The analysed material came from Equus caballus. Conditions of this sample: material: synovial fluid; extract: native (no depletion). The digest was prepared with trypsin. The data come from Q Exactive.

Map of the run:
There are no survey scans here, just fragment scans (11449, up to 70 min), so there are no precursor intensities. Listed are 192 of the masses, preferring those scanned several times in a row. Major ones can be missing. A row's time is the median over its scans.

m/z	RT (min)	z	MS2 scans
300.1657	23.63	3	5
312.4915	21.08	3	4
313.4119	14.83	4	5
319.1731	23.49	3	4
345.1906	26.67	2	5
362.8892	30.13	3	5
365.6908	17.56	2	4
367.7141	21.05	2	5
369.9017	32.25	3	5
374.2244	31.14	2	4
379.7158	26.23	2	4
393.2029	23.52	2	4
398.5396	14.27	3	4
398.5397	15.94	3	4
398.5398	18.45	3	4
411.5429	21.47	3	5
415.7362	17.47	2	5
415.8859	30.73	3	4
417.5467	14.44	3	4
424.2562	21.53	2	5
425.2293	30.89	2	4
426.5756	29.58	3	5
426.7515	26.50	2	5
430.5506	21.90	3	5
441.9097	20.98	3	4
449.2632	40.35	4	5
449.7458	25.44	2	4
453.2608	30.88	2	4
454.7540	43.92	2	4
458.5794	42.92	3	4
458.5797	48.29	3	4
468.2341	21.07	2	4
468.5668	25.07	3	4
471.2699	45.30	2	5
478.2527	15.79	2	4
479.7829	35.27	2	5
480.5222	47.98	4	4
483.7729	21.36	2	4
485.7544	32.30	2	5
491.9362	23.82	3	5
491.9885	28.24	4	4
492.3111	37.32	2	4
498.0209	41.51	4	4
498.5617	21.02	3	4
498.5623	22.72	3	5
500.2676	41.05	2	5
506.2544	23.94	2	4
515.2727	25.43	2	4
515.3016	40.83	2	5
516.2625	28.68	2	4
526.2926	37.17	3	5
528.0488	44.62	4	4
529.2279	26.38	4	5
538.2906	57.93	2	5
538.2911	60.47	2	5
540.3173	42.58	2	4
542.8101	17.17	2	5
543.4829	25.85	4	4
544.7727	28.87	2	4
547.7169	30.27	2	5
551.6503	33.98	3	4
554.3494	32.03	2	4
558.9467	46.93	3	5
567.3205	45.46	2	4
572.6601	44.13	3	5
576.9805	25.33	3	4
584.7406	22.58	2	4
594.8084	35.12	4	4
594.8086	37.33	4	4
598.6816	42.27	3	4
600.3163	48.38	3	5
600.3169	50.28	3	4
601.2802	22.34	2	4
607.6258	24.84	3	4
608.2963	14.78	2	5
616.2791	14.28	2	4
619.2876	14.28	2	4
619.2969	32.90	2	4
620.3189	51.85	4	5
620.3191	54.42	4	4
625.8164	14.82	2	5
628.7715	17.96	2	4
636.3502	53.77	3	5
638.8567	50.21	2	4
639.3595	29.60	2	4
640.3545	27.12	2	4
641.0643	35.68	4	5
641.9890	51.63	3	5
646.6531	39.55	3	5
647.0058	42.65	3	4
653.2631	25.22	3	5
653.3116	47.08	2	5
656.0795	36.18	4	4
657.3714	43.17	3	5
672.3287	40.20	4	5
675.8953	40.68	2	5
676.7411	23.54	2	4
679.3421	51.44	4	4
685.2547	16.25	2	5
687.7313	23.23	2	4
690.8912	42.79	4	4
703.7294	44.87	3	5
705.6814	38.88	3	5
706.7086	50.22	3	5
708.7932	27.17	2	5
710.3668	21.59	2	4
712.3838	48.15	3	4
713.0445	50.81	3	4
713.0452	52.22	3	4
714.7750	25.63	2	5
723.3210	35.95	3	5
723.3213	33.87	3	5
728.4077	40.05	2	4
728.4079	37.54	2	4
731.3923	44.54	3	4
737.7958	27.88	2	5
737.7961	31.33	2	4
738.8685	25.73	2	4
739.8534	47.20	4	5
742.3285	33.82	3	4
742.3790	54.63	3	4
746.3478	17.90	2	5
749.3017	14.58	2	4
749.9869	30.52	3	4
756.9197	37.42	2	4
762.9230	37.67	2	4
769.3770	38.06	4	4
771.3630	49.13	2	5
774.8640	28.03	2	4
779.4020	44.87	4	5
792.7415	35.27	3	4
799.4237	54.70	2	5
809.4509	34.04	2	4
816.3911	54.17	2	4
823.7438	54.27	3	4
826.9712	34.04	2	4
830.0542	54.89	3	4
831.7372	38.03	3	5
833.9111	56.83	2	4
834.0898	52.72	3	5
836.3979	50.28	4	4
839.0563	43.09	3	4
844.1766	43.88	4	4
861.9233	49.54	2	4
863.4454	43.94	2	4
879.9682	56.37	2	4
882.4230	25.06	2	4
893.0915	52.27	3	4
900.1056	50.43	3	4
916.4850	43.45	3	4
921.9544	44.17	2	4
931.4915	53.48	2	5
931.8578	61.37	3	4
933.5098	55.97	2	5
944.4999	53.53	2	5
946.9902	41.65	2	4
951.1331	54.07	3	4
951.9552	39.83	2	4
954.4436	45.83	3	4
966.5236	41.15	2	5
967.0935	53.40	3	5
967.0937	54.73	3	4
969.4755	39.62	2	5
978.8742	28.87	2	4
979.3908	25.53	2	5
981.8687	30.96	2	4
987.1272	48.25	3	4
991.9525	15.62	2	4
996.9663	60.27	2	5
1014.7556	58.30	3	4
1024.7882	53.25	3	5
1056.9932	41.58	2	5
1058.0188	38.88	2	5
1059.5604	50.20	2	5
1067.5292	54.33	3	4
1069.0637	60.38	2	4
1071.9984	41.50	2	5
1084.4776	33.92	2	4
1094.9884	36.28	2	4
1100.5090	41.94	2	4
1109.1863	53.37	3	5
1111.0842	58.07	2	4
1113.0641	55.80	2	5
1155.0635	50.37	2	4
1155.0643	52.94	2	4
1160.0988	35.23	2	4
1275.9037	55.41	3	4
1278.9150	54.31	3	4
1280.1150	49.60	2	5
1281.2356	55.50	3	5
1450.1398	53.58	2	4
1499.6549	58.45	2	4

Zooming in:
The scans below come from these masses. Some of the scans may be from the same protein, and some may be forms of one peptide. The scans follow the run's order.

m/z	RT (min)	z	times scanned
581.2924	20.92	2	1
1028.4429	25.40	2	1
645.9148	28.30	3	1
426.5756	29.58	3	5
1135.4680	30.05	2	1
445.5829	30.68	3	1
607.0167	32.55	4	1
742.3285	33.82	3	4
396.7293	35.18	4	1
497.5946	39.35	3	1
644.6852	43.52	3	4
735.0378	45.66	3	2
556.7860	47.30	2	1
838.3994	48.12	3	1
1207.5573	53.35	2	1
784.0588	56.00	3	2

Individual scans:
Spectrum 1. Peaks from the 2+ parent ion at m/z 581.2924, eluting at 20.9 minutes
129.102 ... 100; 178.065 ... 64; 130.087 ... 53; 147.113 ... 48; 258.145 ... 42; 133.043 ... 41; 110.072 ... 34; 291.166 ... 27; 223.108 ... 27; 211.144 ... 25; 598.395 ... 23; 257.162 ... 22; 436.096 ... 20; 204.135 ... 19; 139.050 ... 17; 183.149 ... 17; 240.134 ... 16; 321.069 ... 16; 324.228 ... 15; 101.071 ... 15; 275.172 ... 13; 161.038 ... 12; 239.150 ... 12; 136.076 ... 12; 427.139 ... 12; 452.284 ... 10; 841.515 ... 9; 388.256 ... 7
Possible identities:
  C[+57.0215]C[+57.0215]DKPLLQK (99%)
Annotated peaks:
* 147.113 = y1
* 275.172 = y2
* 388.256 = y3
* 598.395 = y5
* 841.515 = y7
* 321.069 = b2
* 436.096 = b3
* 129.102 = y1-H2O
* 130.087 = y1-NH3
* 257.162 = y2-H2O
* 258.145 = y2-NH3
* 133.043 = a1
* 324.228 = int. PLL
* 452.284 = int. PLLQ
* 101.071 = imm. Q

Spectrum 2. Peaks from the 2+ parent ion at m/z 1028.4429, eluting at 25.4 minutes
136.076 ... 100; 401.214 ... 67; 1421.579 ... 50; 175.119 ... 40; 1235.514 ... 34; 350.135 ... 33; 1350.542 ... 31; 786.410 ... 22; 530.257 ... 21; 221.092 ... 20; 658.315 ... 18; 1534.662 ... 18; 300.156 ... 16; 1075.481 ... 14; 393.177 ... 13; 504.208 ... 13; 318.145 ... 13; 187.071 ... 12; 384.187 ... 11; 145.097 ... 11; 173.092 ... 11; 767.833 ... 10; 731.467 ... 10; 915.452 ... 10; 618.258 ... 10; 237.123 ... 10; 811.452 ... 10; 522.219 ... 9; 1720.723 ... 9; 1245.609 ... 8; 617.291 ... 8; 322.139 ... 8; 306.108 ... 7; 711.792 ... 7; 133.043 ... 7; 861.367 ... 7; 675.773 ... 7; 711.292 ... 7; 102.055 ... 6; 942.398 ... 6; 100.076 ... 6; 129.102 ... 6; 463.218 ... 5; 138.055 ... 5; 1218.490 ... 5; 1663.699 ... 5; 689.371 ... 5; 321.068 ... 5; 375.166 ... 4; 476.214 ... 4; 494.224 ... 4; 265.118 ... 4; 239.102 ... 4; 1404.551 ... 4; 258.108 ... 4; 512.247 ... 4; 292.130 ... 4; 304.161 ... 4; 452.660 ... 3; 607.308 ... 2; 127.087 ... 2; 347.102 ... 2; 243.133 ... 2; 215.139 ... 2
Possible identities:
  ATYGELADC[+57.0215]C[+57.0215]EKQEPER (99%)
Annotated peaks:
* 175.119 = y1
* 304.161 = y2
* 401.214 = y3
* 530.257 = y4
* 658.315 = y5
* 786.410 = y6
* 915.452 = y7
* 1075.481 = y8
* 1235.514 = y9
* 618.258 = y9(2+)
* 1350.542 = y10
* 675.773 = y10(2+)
* 1421.579 = y11
* 711.292 = y11(2+)
* 1534.662 = y12
* 767.833 = y12(2+)
* 1663.699 = y13
* 1720.723 = y14
* 942.398 = y15(2+)
* 173.092 = b2
* 393.177 = b4
* 522.219 = b5
* 384.187 = y3-NH3
* 512.247 = y4-H2O
* 1218.490 = y9-NH3
* 1404.551 = y11-NH3
* 318.145 = b3-H2O
* 375.166 = b4-H2O
* 504.208 = b5-H2O
* 617.291 = b6-H2O
* 145.097 = a2
* 494.224 = a5
* 187.071 = int. GE
* 215.139 = int. EL-CO
* 221.092 = int. YG
* 237.123 = int. TY-CO
* 243.133 = int. EL
* 258.108 = int. QE
* 265.118 = int. TY
* 300.156 = int. GEL
* 321.068 = int. C[+57.0215]C[+57.0215]
* 322.139 = int. TYG
* 347.102 = int. ADC[+57.0215]
* 350.135 = int. YGE
* 463.218 = int. YGEL
* 102.055 = imm. E
* 133.043 = imm. C(cam)
* 136.076 = imm. Y
* 711.792 = y11(2+)+i

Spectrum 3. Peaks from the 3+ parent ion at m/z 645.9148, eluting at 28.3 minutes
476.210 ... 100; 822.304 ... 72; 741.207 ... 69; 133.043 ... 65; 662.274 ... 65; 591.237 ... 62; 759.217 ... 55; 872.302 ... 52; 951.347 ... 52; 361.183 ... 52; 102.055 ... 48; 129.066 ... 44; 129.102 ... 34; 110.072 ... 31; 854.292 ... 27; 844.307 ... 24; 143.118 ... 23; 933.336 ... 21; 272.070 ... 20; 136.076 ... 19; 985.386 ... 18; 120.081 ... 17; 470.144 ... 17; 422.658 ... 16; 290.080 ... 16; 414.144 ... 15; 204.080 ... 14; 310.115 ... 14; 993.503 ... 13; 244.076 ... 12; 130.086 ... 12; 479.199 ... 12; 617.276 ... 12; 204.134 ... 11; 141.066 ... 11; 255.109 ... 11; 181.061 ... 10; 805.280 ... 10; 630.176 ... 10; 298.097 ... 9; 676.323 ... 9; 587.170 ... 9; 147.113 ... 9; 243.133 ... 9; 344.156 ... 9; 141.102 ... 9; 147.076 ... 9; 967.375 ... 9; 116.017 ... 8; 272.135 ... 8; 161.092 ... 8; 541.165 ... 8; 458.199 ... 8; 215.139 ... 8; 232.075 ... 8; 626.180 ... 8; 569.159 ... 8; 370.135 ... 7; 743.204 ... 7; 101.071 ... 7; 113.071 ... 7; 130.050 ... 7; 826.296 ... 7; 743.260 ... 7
Possible identities:
  EC[+57.0215]C[+57.0215]HGDLLEC[+57.0215]ADDRAD (99%)
Annotated peaks:
* 361.183 = y3
* 476.210 = y4
* 591.237 = y5
* 662.274 = y6
* 822.304 = y7
* 951.347 = y8
* 290.080 = b2
* 587.170 = b4
* 759.217 = b6
* 872.302 = b7
* 985.386 = b8
* 344.156 = y3-NH3
* 458.199 = y4-H2O
* 805.280 = y7-NH3
* 933.336 = y8-H2O
* 272.070 = b2-H2O
* 569.159 = b4-H2O
* 626.180 = b5-H2O
* 741.207 = b6-H2O
* 854.292 = b7-H2O
* 967.375 = b8-H2O
* 102.055 = a1
* 844.307 = a7
* 204.080 = int. C[+57.0215]A-CO
* 215.139 = int. LE-CO
* 232.075 = int. C[+57.0215]A
* 243.133 = int. LE
* 272.135 = int. DR
* 298.097 = int. C[+57.0215]H
* 310.115 = int. HGD
* 470.144 = int. C[+57.0215]HGD
* 110.072 = imm. H
* 133.043 = imm. C(cam)

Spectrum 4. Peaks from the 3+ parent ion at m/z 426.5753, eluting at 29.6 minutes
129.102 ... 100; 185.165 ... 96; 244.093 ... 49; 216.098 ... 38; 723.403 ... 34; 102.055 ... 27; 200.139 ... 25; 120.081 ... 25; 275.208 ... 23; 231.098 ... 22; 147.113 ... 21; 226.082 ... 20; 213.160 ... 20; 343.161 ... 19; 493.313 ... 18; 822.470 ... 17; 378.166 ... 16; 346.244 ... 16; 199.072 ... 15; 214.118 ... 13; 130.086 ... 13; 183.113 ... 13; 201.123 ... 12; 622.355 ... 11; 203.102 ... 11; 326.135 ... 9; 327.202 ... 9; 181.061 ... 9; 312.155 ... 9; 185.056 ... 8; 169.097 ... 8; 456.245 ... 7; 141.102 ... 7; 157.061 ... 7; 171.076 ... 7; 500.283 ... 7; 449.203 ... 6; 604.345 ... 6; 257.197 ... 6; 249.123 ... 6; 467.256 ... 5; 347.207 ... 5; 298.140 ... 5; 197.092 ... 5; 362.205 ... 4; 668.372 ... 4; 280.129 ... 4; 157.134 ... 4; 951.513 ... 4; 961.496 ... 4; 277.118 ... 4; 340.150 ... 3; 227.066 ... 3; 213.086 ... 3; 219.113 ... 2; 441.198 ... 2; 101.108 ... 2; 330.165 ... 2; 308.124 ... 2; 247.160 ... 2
Possible identities:
  LVNEVTEFAKK (99%)
Annotated peaks:
* 147.113 = y1
* 275.208 = y2
* 346.244 = y3
* 493.313 = y4
* 247.160 = y4(2+)
* 622.355 = y5
* 723.403 = y6
* 362.205 = y6(2+)
* 822.470 = y7
* 951.513 = y8
* 213.160 = b2
* 327.202 = b3
* 456.245 = b4
* 129.102 = y1-H2O
* 130.086 = y1-NH3
* 257.197 = y2-H2O
* 604.345 = y5-H2O
* 467.256 = y8-H2O(2+)
* 185.165 = a2
* 312.155 = int. EVT-H2O
* 330.165 = int. EVT
* 343.161 = int. VNE
* 347.207 = int. FAK
* 378.166 = int. TEF
* 449.203 = int. TEFA
* 101.108 = imm. K
* 102.055 = imm. E
* 120.081 = imm. F

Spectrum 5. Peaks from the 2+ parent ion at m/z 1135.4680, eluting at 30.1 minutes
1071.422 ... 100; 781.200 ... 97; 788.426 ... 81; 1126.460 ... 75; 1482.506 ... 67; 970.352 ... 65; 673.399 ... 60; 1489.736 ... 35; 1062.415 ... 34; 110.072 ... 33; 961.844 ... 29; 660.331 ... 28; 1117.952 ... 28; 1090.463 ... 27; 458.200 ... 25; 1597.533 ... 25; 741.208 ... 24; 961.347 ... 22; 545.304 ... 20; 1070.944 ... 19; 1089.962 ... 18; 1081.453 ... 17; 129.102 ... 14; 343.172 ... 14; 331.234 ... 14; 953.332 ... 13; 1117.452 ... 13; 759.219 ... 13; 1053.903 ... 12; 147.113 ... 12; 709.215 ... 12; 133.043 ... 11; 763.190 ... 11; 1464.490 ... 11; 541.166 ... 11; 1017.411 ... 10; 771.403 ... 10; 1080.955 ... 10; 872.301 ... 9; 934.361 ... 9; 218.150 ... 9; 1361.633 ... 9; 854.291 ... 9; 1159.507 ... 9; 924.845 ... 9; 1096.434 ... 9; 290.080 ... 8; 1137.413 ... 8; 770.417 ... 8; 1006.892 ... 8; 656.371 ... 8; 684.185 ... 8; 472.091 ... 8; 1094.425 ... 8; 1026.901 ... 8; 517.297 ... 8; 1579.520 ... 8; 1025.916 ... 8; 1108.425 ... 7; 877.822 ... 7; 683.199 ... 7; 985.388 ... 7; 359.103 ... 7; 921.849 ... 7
Against scan 3, this peptide measures about 334.20 Da heavier. The peaks in common include that scan's b2, b6, b7 and b8.
Possible identities:
  EC[+57.0215]C[+57.0215]HGDLLEC[+57.0215]ADDRADLAK with a sodium ion in place of a proton (+21.982 Da); the site is not settled (90%)
Annotated peaks:
* 147.113 = y1
* 218.150 = y2
* 331.234 = y3
* 517.297 = y5
* 673.399 = y6
* 788.426 = y7
* 1070.944 = y18(2+)
* 290.080 = b2
* 759.219 = b6
* 872.301 = b7
* 985.388 = b8
* 1482.506 = b12
* 1597.533 = b13
* 970.352 = b16(2+)
* 1026.901 = b17(2+)
* 1062.415 = b18(2+)
* 129.102 = y1-H2O
* 656.371 = y6-NH3
* 770.417 = y7-H2O
* 771.403 = y7-NH3
* 741.208 = b6-H2O
* 854.291 = b7-H2O
* 1464.490 = b12-H2O
* 1579.520 = b13-H2O
* 961.347 = b16-H2O(2+)
* 961.844 = b16-NH3(2+)
* 1053.903 = b18-NH3(2+)
* 1126.460 = precursor-H2O(2+)
* 343.172 = int. DRA
* 458.200 = int. DRAD
* 110.072 = imm. H
* 133.043 = imm. C(cam)

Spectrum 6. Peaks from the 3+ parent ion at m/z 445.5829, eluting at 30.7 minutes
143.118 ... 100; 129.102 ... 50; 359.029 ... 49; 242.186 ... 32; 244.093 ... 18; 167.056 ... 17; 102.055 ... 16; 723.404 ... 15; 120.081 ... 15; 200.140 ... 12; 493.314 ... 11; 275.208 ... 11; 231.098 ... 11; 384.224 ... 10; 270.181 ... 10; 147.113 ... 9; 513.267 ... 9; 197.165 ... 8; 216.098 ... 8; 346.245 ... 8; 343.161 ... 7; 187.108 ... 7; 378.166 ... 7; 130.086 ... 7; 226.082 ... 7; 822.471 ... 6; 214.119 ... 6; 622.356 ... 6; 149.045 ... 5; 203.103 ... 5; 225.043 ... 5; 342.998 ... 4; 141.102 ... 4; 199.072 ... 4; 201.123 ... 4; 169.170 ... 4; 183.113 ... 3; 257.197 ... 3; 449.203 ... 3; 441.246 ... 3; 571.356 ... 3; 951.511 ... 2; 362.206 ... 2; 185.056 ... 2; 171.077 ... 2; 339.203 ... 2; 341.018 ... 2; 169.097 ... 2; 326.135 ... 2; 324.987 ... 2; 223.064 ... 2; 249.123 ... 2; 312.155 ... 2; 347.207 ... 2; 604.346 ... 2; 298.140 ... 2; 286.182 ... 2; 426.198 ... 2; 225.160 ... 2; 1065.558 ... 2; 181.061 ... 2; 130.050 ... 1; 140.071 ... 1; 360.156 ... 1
Against scan 4, this peptide measures about 57.02 Da heavier. Recurring here: scan 4's y2, y3, y4, y5, y6, y6(2+), y7 and y8. Shifted by that mass: scan 4's b2 to 270.181, b3 to 384.224, b4 to 513.267.
Possible identities:
  [+57.0215]-LVNEVTEFAKK (70%)
  anything else (30%)
Annotated peaks:
* 147.113 = y1
* 275.208 = y2
* 346.245 = y3
* 493.314 = y4
* 622.356 = y5
* 723.404 = y6
* 362.206 = y6(2+)
* 822.471 = y7
* 951.511 = y8
* 1065.558 = y9
* 270.181 = b2
* 384.224 = b3
* 513.267 = b4
* 129.102 = y1-H2O
* 130.086 = y1-NH3
* 257.197 = y2-H2O
* 604.346 = y5-H2O
* 143.118 = a1
* 242.186 = a2
* 183.113 = int. VT-H2O
* 200.140 = int. AK
* 201.123 = int. VT
* 203.103 = int. TE-CO
* 214.119 = int. VN
* 216.098 = int. NE-CO
* 226.082 = int. NE-H2O
* 231.098 = int. TE
* 244.093 = int. NE
* 343.161 = int. VNE
* 347.207 = int. FAK
* 360.156 = int. TEF-H2O
* 378.166 = int. TEF
* 449.203 = int. TEFA
* 102.055 = imm. E
* 120.081 = imm. F

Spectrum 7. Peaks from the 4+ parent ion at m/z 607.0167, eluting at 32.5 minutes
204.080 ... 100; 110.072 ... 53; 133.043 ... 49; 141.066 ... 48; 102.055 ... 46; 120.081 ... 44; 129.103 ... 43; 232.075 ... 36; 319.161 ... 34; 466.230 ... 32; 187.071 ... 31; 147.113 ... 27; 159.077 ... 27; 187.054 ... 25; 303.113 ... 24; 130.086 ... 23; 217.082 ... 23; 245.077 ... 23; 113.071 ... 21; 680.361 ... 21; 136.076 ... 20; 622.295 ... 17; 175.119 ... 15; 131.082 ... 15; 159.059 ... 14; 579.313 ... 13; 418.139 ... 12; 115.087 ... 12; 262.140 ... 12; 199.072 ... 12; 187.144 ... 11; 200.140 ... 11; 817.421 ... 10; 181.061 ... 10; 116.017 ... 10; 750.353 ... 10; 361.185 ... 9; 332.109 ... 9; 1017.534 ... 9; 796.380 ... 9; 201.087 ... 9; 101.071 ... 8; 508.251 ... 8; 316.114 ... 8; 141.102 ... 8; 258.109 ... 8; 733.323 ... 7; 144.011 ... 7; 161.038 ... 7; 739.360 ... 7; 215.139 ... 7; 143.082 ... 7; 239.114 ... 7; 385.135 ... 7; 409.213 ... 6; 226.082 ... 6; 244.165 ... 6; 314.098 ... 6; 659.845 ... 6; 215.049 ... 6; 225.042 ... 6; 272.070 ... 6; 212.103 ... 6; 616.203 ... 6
Possible identities:
  C[+57.0215]AADESAENC[+57.0215]DK[+57.0215]SLHTLFGDK (50%)
  C[+57.0215]AADESAENC[+57.0215]D[+57.0215]KSLHTLFGDK (25%)
  anything else (25%)
Same sequence; the site is what is uncertain.
Annotated peaks, assuming the first:
* 147.113 = y1
* 262.140 = y2
* 319.161 = y3
* 466.230 = y4
* 579.313 = y5
* 680.361 = y6
* 817.421 = y7
* 409.213 = y7(2+)
* 1017.534 = y9
* 739.360 = y12(2+)
* 796.380 = y13(2+)
* 232.075 = b2
* 303.113 = b3
* 418.139 = b4
* 129.103 = y1-H2O
* 130.086 = y1-NH3
* 616.203 = b6-H2O
* 133.043 = a1
* 204.080 = a2
* 115.087 = int. AA-CO
* 131.082 = int. SA-CO
* 141.066 = int. SA-H2O
* 143.082 = int. AA
* 159.077 = int. SA
* 187.071 = int. AD
* 187.144 = int. TL-CO
* 199.072 = int. ES-H2O
* 201.087 = int. AE
* 215.139 = int. TL
* 217.082 = int. ES
* 239.114 = int. HT
* 245.077 = int. DE
* 258.109 = int. AAD
* 314.098 = int. DES-H2O
* 316.114 = int. ADE
* 332.109 = int. DES
* 102.055 = imm. E
* 110.072 = imm. H
* 120.081 = imm. F

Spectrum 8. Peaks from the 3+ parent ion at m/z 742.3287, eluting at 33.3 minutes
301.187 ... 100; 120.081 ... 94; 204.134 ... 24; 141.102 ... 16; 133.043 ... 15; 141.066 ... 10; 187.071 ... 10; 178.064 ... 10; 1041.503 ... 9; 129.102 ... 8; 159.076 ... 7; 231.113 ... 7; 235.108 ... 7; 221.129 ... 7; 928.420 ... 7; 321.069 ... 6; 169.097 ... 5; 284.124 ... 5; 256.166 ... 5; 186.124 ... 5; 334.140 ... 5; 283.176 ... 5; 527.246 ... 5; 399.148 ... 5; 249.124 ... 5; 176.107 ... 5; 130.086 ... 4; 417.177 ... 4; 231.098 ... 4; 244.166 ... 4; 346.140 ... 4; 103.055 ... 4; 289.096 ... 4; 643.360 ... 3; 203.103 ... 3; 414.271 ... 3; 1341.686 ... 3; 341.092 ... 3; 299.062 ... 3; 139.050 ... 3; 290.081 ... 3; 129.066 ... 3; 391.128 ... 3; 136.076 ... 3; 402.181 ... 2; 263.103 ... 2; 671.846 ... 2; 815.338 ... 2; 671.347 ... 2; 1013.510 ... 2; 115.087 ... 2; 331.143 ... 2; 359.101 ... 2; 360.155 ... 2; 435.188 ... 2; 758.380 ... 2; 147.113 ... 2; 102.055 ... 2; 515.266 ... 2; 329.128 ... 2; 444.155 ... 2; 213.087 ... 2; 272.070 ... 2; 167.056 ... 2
Possible identities:
  ADFTEC[+57.0215]C[+57.0215]PADDKAGC[+57.0215]LIPK[+57.0215] (35%)
  anything else (65%)
Annotated peaks:
* 204.134 = y1
* 301.187 = y2
* 414.271 = y3
* 1341.686 = y12
* 671.347 = y12(2+)
* 187.071 = b2
* 334.140 = b3
* 435.188 = b4
* 186.124 = y1-H2O
* 283.176 = y2-H2O
* 417.177 = b4-H2O
* 159.076 = a2
* 129.066 = int. AG
* 141.102 = int. PA-CO
* 169.097 = int. PA
* 203.103 = int. TE-CO
* 213.087 = int. TE-H2O
* 221.129 = int. FT-CO
* 231.098 = int. TE
* 231.113 = int. FT-H2O
* 235.108 = int. DF-CO
* 249.124 = int. FT
* 263.103 = int. DF
* 272.070 = int. EC[+57.0215]-H2O
* 284.124 = int. PAD
* 289.096 = int. AGC[+57.0215]
* 290.081 = int. EC[+57.0215]
* 321.069 = int. C[+57.0215]C[+57.0215]
* 329.128 = int. C[+57.0215]PA
* 331.143 = int. GC[+57.0215]L
* 391.128 = int. TEC[+57.0215]
* 402.181 = int. AGC[+57.0215]L
* 444.155 = int. C[+57.0215]PAD
* 527.246 = int. PADDK
* 102.055 = imm. E
* 120.081 = imm. F
* 133.043 = imm. C(cam)
* 671.846 = y12(2+)+i

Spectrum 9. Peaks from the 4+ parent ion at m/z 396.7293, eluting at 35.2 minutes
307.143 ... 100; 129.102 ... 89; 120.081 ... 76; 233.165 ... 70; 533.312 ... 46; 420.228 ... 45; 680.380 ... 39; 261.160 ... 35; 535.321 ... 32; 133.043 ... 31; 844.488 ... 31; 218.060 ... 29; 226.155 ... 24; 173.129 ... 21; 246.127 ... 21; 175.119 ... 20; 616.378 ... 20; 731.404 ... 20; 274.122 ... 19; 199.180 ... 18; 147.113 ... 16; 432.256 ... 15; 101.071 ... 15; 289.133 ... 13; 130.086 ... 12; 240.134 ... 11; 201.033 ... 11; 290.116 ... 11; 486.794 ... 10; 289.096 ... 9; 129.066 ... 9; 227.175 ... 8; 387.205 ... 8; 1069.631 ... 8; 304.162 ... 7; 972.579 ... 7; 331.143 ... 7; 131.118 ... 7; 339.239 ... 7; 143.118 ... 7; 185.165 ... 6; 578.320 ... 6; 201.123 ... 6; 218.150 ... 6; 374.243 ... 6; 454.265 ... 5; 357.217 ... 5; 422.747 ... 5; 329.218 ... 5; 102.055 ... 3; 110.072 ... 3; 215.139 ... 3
Possible identities:
  AGC[+57.0215]LIPKLDALKER (99%)
Annotated peaks:
* 175.119 = y1
* 304.162 = y2
* 432.256 = y3
* 616.378 = y5
* 731.404 = y6
* 844.488 = y7
* 422.747 = y7(2+)
* 972.579 = y8
* 486.794 = y8(2+)
* 1069.631 = y9
* 535.321 = y9(2+)
* 357.217 = y9(3+)
* 129.066 = b2
* 289.096 = b3
* 101.071 = a2
* 331.143 = int. GC[+57.0215]L
* 339.239 = int. IPK
* 387.205 = int. C[+57.0215]LI
* 454.265 = int. PKLD
* 102.055 = imm. E
* 133.043 = imm. C(cam)

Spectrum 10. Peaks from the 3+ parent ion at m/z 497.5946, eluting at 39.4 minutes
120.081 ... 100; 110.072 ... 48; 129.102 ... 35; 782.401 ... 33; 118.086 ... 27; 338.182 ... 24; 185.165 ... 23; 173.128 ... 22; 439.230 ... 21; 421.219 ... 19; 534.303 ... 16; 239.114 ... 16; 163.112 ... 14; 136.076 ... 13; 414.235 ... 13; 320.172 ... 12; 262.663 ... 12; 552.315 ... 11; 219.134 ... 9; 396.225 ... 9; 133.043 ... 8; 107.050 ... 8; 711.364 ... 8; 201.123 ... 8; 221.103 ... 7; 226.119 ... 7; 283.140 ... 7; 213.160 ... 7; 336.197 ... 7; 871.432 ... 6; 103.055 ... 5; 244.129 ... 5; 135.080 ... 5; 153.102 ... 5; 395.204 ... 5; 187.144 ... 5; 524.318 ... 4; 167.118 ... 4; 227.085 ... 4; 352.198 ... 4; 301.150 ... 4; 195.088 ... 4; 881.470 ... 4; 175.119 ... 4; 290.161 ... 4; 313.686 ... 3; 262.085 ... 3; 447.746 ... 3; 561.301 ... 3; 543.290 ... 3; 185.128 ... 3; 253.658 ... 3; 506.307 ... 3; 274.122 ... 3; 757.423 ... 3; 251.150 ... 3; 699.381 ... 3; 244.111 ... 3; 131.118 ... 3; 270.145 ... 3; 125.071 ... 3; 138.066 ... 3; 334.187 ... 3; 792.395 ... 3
Possible identities:
  SLHTLFGDKLC[+57.0215]TV (99%)
Annotated peaks:
* 118.086 = y1
* 219.134 = y2
* 792.395 = y7
* 201.123 = b2
* 338.182 = b3
* 439.230 = b4
* 552.315 = b5
* 699.381 = b6
* 871.432 = b8
* 320.172 = b3-H2O
* 421.219 = b4-H2O
* 534.303 = b5-H2O
* 173.128 = a2
* 524.318 = a5
* 221.103 = int. HT-H2O
* 239.114 = int. HT
* 244.129 = int. DK
* 251.150 = int. LH
* 262.085 = int. C[+57.0215]T
* 274.122 = int. LC[+57.0215]
* 301.150 = int. GDK
* 334.187 = int. LHT-H2O
* 352.198 = int. LHT
* 414.235 = int. GDKL
* 110.072 = imm. H
* 120.081 = imm. F
* 133.043 = imm. C(cam)

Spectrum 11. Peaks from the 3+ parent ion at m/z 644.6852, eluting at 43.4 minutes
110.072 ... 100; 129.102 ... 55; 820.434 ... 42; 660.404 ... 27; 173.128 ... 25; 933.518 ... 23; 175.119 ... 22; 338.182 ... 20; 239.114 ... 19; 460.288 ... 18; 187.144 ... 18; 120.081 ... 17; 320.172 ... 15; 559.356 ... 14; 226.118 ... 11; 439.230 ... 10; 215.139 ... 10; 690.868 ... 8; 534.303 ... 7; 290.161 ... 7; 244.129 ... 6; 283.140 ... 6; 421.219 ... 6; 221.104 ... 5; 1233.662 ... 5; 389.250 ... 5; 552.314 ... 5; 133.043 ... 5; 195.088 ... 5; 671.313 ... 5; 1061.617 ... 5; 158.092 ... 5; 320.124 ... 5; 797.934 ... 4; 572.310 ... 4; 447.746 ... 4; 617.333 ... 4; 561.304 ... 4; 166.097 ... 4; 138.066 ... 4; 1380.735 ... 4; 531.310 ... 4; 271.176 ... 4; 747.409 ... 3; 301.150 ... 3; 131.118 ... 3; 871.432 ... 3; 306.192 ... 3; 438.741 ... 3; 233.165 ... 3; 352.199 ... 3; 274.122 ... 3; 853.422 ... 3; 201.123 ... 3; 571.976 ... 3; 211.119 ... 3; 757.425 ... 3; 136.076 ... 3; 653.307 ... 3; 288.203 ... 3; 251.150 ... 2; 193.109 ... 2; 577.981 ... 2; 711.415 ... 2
Against scan 10, this peptide measures about 441.27 Da heavier. Recurring here: scan 10's b2, b3, b4, b5 and b8. Moved by the same mass: scan 10's y1 to 559.356 (y5 here), y2 to 660.404 (y6 here), y7 to 1233.662 (y11 here).
Possible identities:
  SLHTLFGDKLC[+57.0215]TVATLR (99%)
Annotated peaks:
* 175.119 = y1
* 288.203 = y2
* 389.250 = y3
* 460.288 = y4
* 559.356 = y5
* 660.404 = y6
* 820.434 = y7
* 933.518 = y8
* 1061.617 = y9
* 531.310 = y9(2+)
* 1233.662 = y11
* 617.333 = y11(2+)
* 1380.735 = y12
* 690.868 = y12(2+)
* 747.409 = y13(2+)
* 797.934 = y14(2+)
* 577.981 = y15(3+)
* 201.123 = b2
* 338.182 = b3
* 439.230 = b4
* 552.314 = b5
* 871.432 = b8
* 158.092 = y1-NH3
* 271.176 = y2-NH3
* 320.172 = b3-H2O
* 421.219 = b4-H2O
* 534.303 = b5-H2O
* 853.422 = b8-H2O
* 173.128 = a2
* 187.144 = int. TL-CO
* 211.119 = int. HT-CO
* 215.139 = int. TL
* 221.104 = int. HT-H2O
* 239.114 = int. HT
* 244.129 = int. DK
* 251.150 = int. LH
* 274.122 = int. LC[+57.0215]
* 301.150 = int. GDK
* 320.124 = int. FGD
* 352.199 = int. LHT
* 110.072 = imm. H
* 120.081 = imm. F
* 133.043 = imm. C(cam)

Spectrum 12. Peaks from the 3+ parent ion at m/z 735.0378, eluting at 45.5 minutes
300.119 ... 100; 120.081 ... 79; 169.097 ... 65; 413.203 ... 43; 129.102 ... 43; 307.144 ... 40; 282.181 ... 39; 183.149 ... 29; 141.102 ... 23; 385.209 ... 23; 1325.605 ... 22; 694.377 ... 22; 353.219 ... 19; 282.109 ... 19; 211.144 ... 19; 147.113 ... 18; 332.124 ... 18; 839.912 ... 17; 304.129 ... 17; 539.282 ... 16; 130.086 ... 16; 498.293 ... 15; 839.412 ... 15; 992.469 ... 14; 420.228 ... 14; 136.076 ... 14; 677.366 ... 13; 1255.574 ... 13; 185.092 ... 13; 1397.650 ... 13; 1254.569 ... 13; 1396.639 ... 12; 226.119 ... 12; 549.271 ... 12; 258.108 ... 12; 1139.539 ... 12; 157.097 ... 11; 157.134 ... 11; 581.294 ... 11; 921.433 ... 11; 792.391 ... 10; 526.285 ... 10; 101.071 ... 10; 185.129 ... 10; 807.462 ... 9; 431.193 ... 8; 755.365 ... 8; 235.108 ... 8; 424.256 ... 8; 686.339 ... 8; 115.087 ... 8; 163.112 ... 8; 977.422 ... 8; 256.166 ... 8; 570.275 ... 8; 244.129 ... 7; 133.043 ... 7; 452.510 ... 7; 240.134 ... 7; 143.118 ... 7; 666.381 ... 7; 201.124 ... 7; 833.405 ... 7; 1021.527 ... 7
Possible identities:
  LPSDLPALAADFAEDKEIC[+57.0215]K (99%)
Annotated peaks:
* 147.113 = y1
* 307.144 = y2
* 420.228 = y3
* 549.271 = y4
* 677.366 = y5
* 792.391 = y6
* 921.433 = y7
* 992.469 = y8
* 1139.539 = y9
* 570.275 = y9(2+)
* 1254.569 = y10
* 1325.605 = y11
* 1396.639 = y12
* 755.365 = y13(2+)
* 839.412 = y15(2+)
* 211.144 = b2
* 413.203 = b4
* 526.285 = b5
* 694.377 = b7
* 807.462 = b8
* 129.102 = y1-H2O
* 130.086 = y1-NH3
* 183.149 = a2
* 385.209 = a4
* 498.293 = a5
* 666.381 = a7
* 141.102 = int. PA-CO
* 157.097 = int. PS-CO
* 157.134 = int. AL-CO
* 169.097 = int. PA
* 185.092 = int. PS
* 185.129 = int. AL
* 244.129 = int. DK
* 256.166 = int. ALA
* 258.108 = int. AAD
* 282.109 = int. PSD-H2O
* 282.181 = int. LPA
* 300.119 = int. PSD
* 353.219 = int. PALA
* 424.256 = int. PALAA
* 539.282 = int. PALAAD
* 581.294 = int. PSDLPA
* 120.081 = imm. F
* 133.043 = imm. C(cam)
* 839.912 = y15(2+)+i
* 1255.574 = y10+i
* 1397.650 = y12+i

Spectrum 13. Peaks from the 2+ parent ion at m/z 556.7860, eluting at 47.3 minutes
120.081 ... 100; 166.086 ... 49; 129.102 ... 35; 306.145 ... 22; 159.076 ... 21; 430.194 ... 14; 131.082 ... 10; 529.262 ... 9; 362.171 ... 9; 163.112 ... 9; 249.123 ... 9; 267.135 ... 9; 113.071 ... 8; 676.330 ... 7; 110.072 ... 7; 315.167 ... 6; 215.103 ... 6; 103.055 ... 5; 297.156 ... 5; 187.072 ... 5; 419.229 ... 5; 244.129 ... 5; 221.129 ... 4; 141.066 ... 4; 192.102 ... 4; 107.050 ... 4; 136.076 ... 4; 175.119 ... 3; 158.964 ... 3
Possible identities:
  DAKDVFLGTF (99%)
Annotated peaks:
* 166.086 = y1
* 267.135 = y2
* 187.072 = b2
* 315.167 = b3
* 430.194 = b4
* 529.262 = b5
* 676.330 = b6
* 249.123 = y2-H2O
* 306.145 = y3-H2O
* 419.229 = y4-H2O
* 297.156 = b3-H2O
* 159.076 = a2
* 215.103 = int. DV
* 244.129 = int. KD
* 362.171 = int. DVF
* 120.081 = imm. F

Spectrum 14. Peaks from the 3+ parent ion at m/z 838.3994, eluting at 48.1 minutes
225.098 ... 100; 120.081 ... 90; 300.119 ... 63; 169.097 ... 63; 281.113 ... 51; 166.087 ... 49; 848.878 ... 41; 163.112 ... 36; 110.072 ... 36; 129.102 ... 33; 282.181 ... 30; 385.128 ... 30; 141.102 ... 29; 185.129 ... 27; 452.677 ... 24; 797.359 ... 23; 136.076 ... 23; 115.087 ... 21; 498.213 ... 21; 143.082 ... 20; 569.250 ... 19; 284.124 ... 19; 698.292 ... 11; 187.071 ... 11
Possible identities:
  SHC[+57.0215]IAEVKEDDLPSDLPALAADF (90%)
Annotated peaks:
* 166.087 = y1
* 281.113 = y2
* 225.098 = b2
* 385.128 = b3
* 498.213 = b4
* 569.250 = b5
* 698.292 = b6
* 797.359 = b7
* 848.878 = b15(2+)
* 115.087 = int. AA-CO
* 141.102 = int. PA-CO
* 143.082 = int. AA
* 169.097 = int. PA
* 185.129 = int. IA
* 187.071 = int. AD
* 282.181 = int. LPA
* 300.119 = int. PSD
* 110.072 = imm. H
* 120.081 = imm. F

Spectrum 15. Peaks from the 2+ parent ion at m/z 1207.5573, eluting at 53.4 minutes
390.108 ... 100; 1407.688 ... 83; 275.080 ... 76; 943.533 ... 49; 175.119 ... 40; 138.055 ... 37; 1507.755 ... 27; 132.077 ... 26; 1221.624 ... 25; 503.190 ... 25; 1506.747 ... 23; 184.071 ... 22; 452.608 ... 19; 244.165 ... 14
Possible identities:
  NC[+57.0215]DLFEEVGEYDFQN[-17.0265]ALIVR (25%)
  NC[+57.0215]DLFEEVGEYDFQ[-17.0265]NALIVR (10%)
  anything else (65%)
Same sequence; the site is what is uncertain.
Annotated peaks, assuming the first:
* 175.119 = y1
* 943.533 = y8
* 1221.624 = y10
* 1407.688 = y12
* 1506.747 = y13
* 275.080 = b2
* 390.108 = b3
* 503.190 = b4
* 1507.755 = y13+i

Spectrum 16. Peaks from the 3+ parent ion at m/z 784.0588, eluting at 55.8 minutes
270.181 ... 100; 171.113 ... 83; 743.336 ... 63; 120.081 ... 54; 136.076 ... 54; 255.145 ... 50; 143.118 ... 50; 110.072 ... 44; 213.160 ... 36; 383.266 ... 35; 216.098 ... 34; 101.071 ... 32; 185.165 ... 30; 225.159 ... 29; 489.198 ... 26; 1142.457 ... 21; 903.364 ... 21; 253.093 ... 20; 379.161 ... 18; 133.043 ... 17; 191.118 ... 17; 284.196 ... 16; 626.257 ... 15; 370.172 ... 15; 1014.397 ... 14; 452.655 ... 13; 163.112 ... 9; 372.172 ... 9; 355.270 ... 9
Possible identities:
  GLVLVAFSQYLQQC[+57.0215]PFEDHV (90%)
Annotated peaks:
* 255.145 = y2
* 370.172 = y3
* 743.336 = y6
* 372.172 = y6(2+)
* 903.364 = y7
* 171.113 = b2
* 270.181 = b3
* 383.266 = b4
* 1014.397 = y8-NH3
* 1142.457 = y9-NH3
* 143.118 = a2
* 355.270 = a4
* 185.165 = int. LV-CO
* 213.160 = int. LV
* 216.098 = int. SQ
* 253.093 = int. DH
* 284.196 = int. LVA
* 379.161 = int. SQY
* 489.198 = int. PFED
* 626.257 = int. PFEDH
* 101.071 = imm. Q
* 110.072 = imm. H
* 120.081 = imm. F
* 133.043 = imm. C(cam)
* 136.076 = imm. Y

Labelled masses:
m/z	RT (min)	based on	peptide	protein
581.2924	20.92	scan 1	C[+57.0215]C[+57.0215]DKPLLQK	ALB
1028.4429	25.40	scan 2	ATYGELADC[+57.0215]C[+57.0215]EKQEPER	ALB
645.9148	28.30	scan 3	EC[+57.0215]C[+57.0215]HGDLLEC[+57.0215]ADDRAD	ALB
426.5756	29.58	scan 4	LVNEVTEFAKK	ALB
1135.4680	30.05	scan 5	EC[+57.0215]C[+57.0215]HGDLLEC[+57.0215]ADDRADLAK with a sodium ion in place of a proton (+21.982 Da) (unlocalised)	ALB
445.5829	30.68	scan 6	[+57.0215]-LVNEVTEFAKK (uncertain)	ALB, if the peptide is right
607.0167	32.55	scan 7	C[+57.0215]AADESAENC[+57.0215]DK[+57.0215]SLHTLFGDK (only a guess)	ALB, if the peptide is right
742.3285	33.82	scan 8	ADFTEC[+57.0215]C[+57.0215]PADDKAGC[+57.0215]LIPK[+57.0215] (only a guess)	a variant or close relative of ALB, if the peptide is right
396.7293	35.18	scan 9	AGC[+57.0215]LIPKLDALKER	a variant or close relative of ALB
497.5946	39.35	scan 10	SLHTLFGDKLC[+57.0215]TV	ALB
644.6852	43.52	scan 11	SLHTLFGDKLC[+57.0215]TVATLR	ALB
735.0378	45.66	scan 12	LPSDLPALAADFAEDKEIC[+57.0215]K	ALB
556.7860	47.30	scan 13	DAKDVFLGTF	ALB
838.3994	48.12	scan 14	SHC[+57.0215]IAEVKEDDLPSDLPALAADF	ALB
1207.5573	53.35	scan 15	NC[+57.0215]DLFEEVGEYDFQN[-17.0265]ALIVR (only a guess)	ALB, if the peptide is right
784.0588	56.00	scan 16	GLVLVAFSQYLQQC[+57.0215]PFEDHV	ALB

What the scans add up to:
- Scans 1, 2, 3, 4, 5, 9, 10, 11, 12, 13, 14 and 16: 12 peptides of Albumin (ALB, P35747) or of its close relatives. Scans 6, 7, 8 and 15 may belong here too.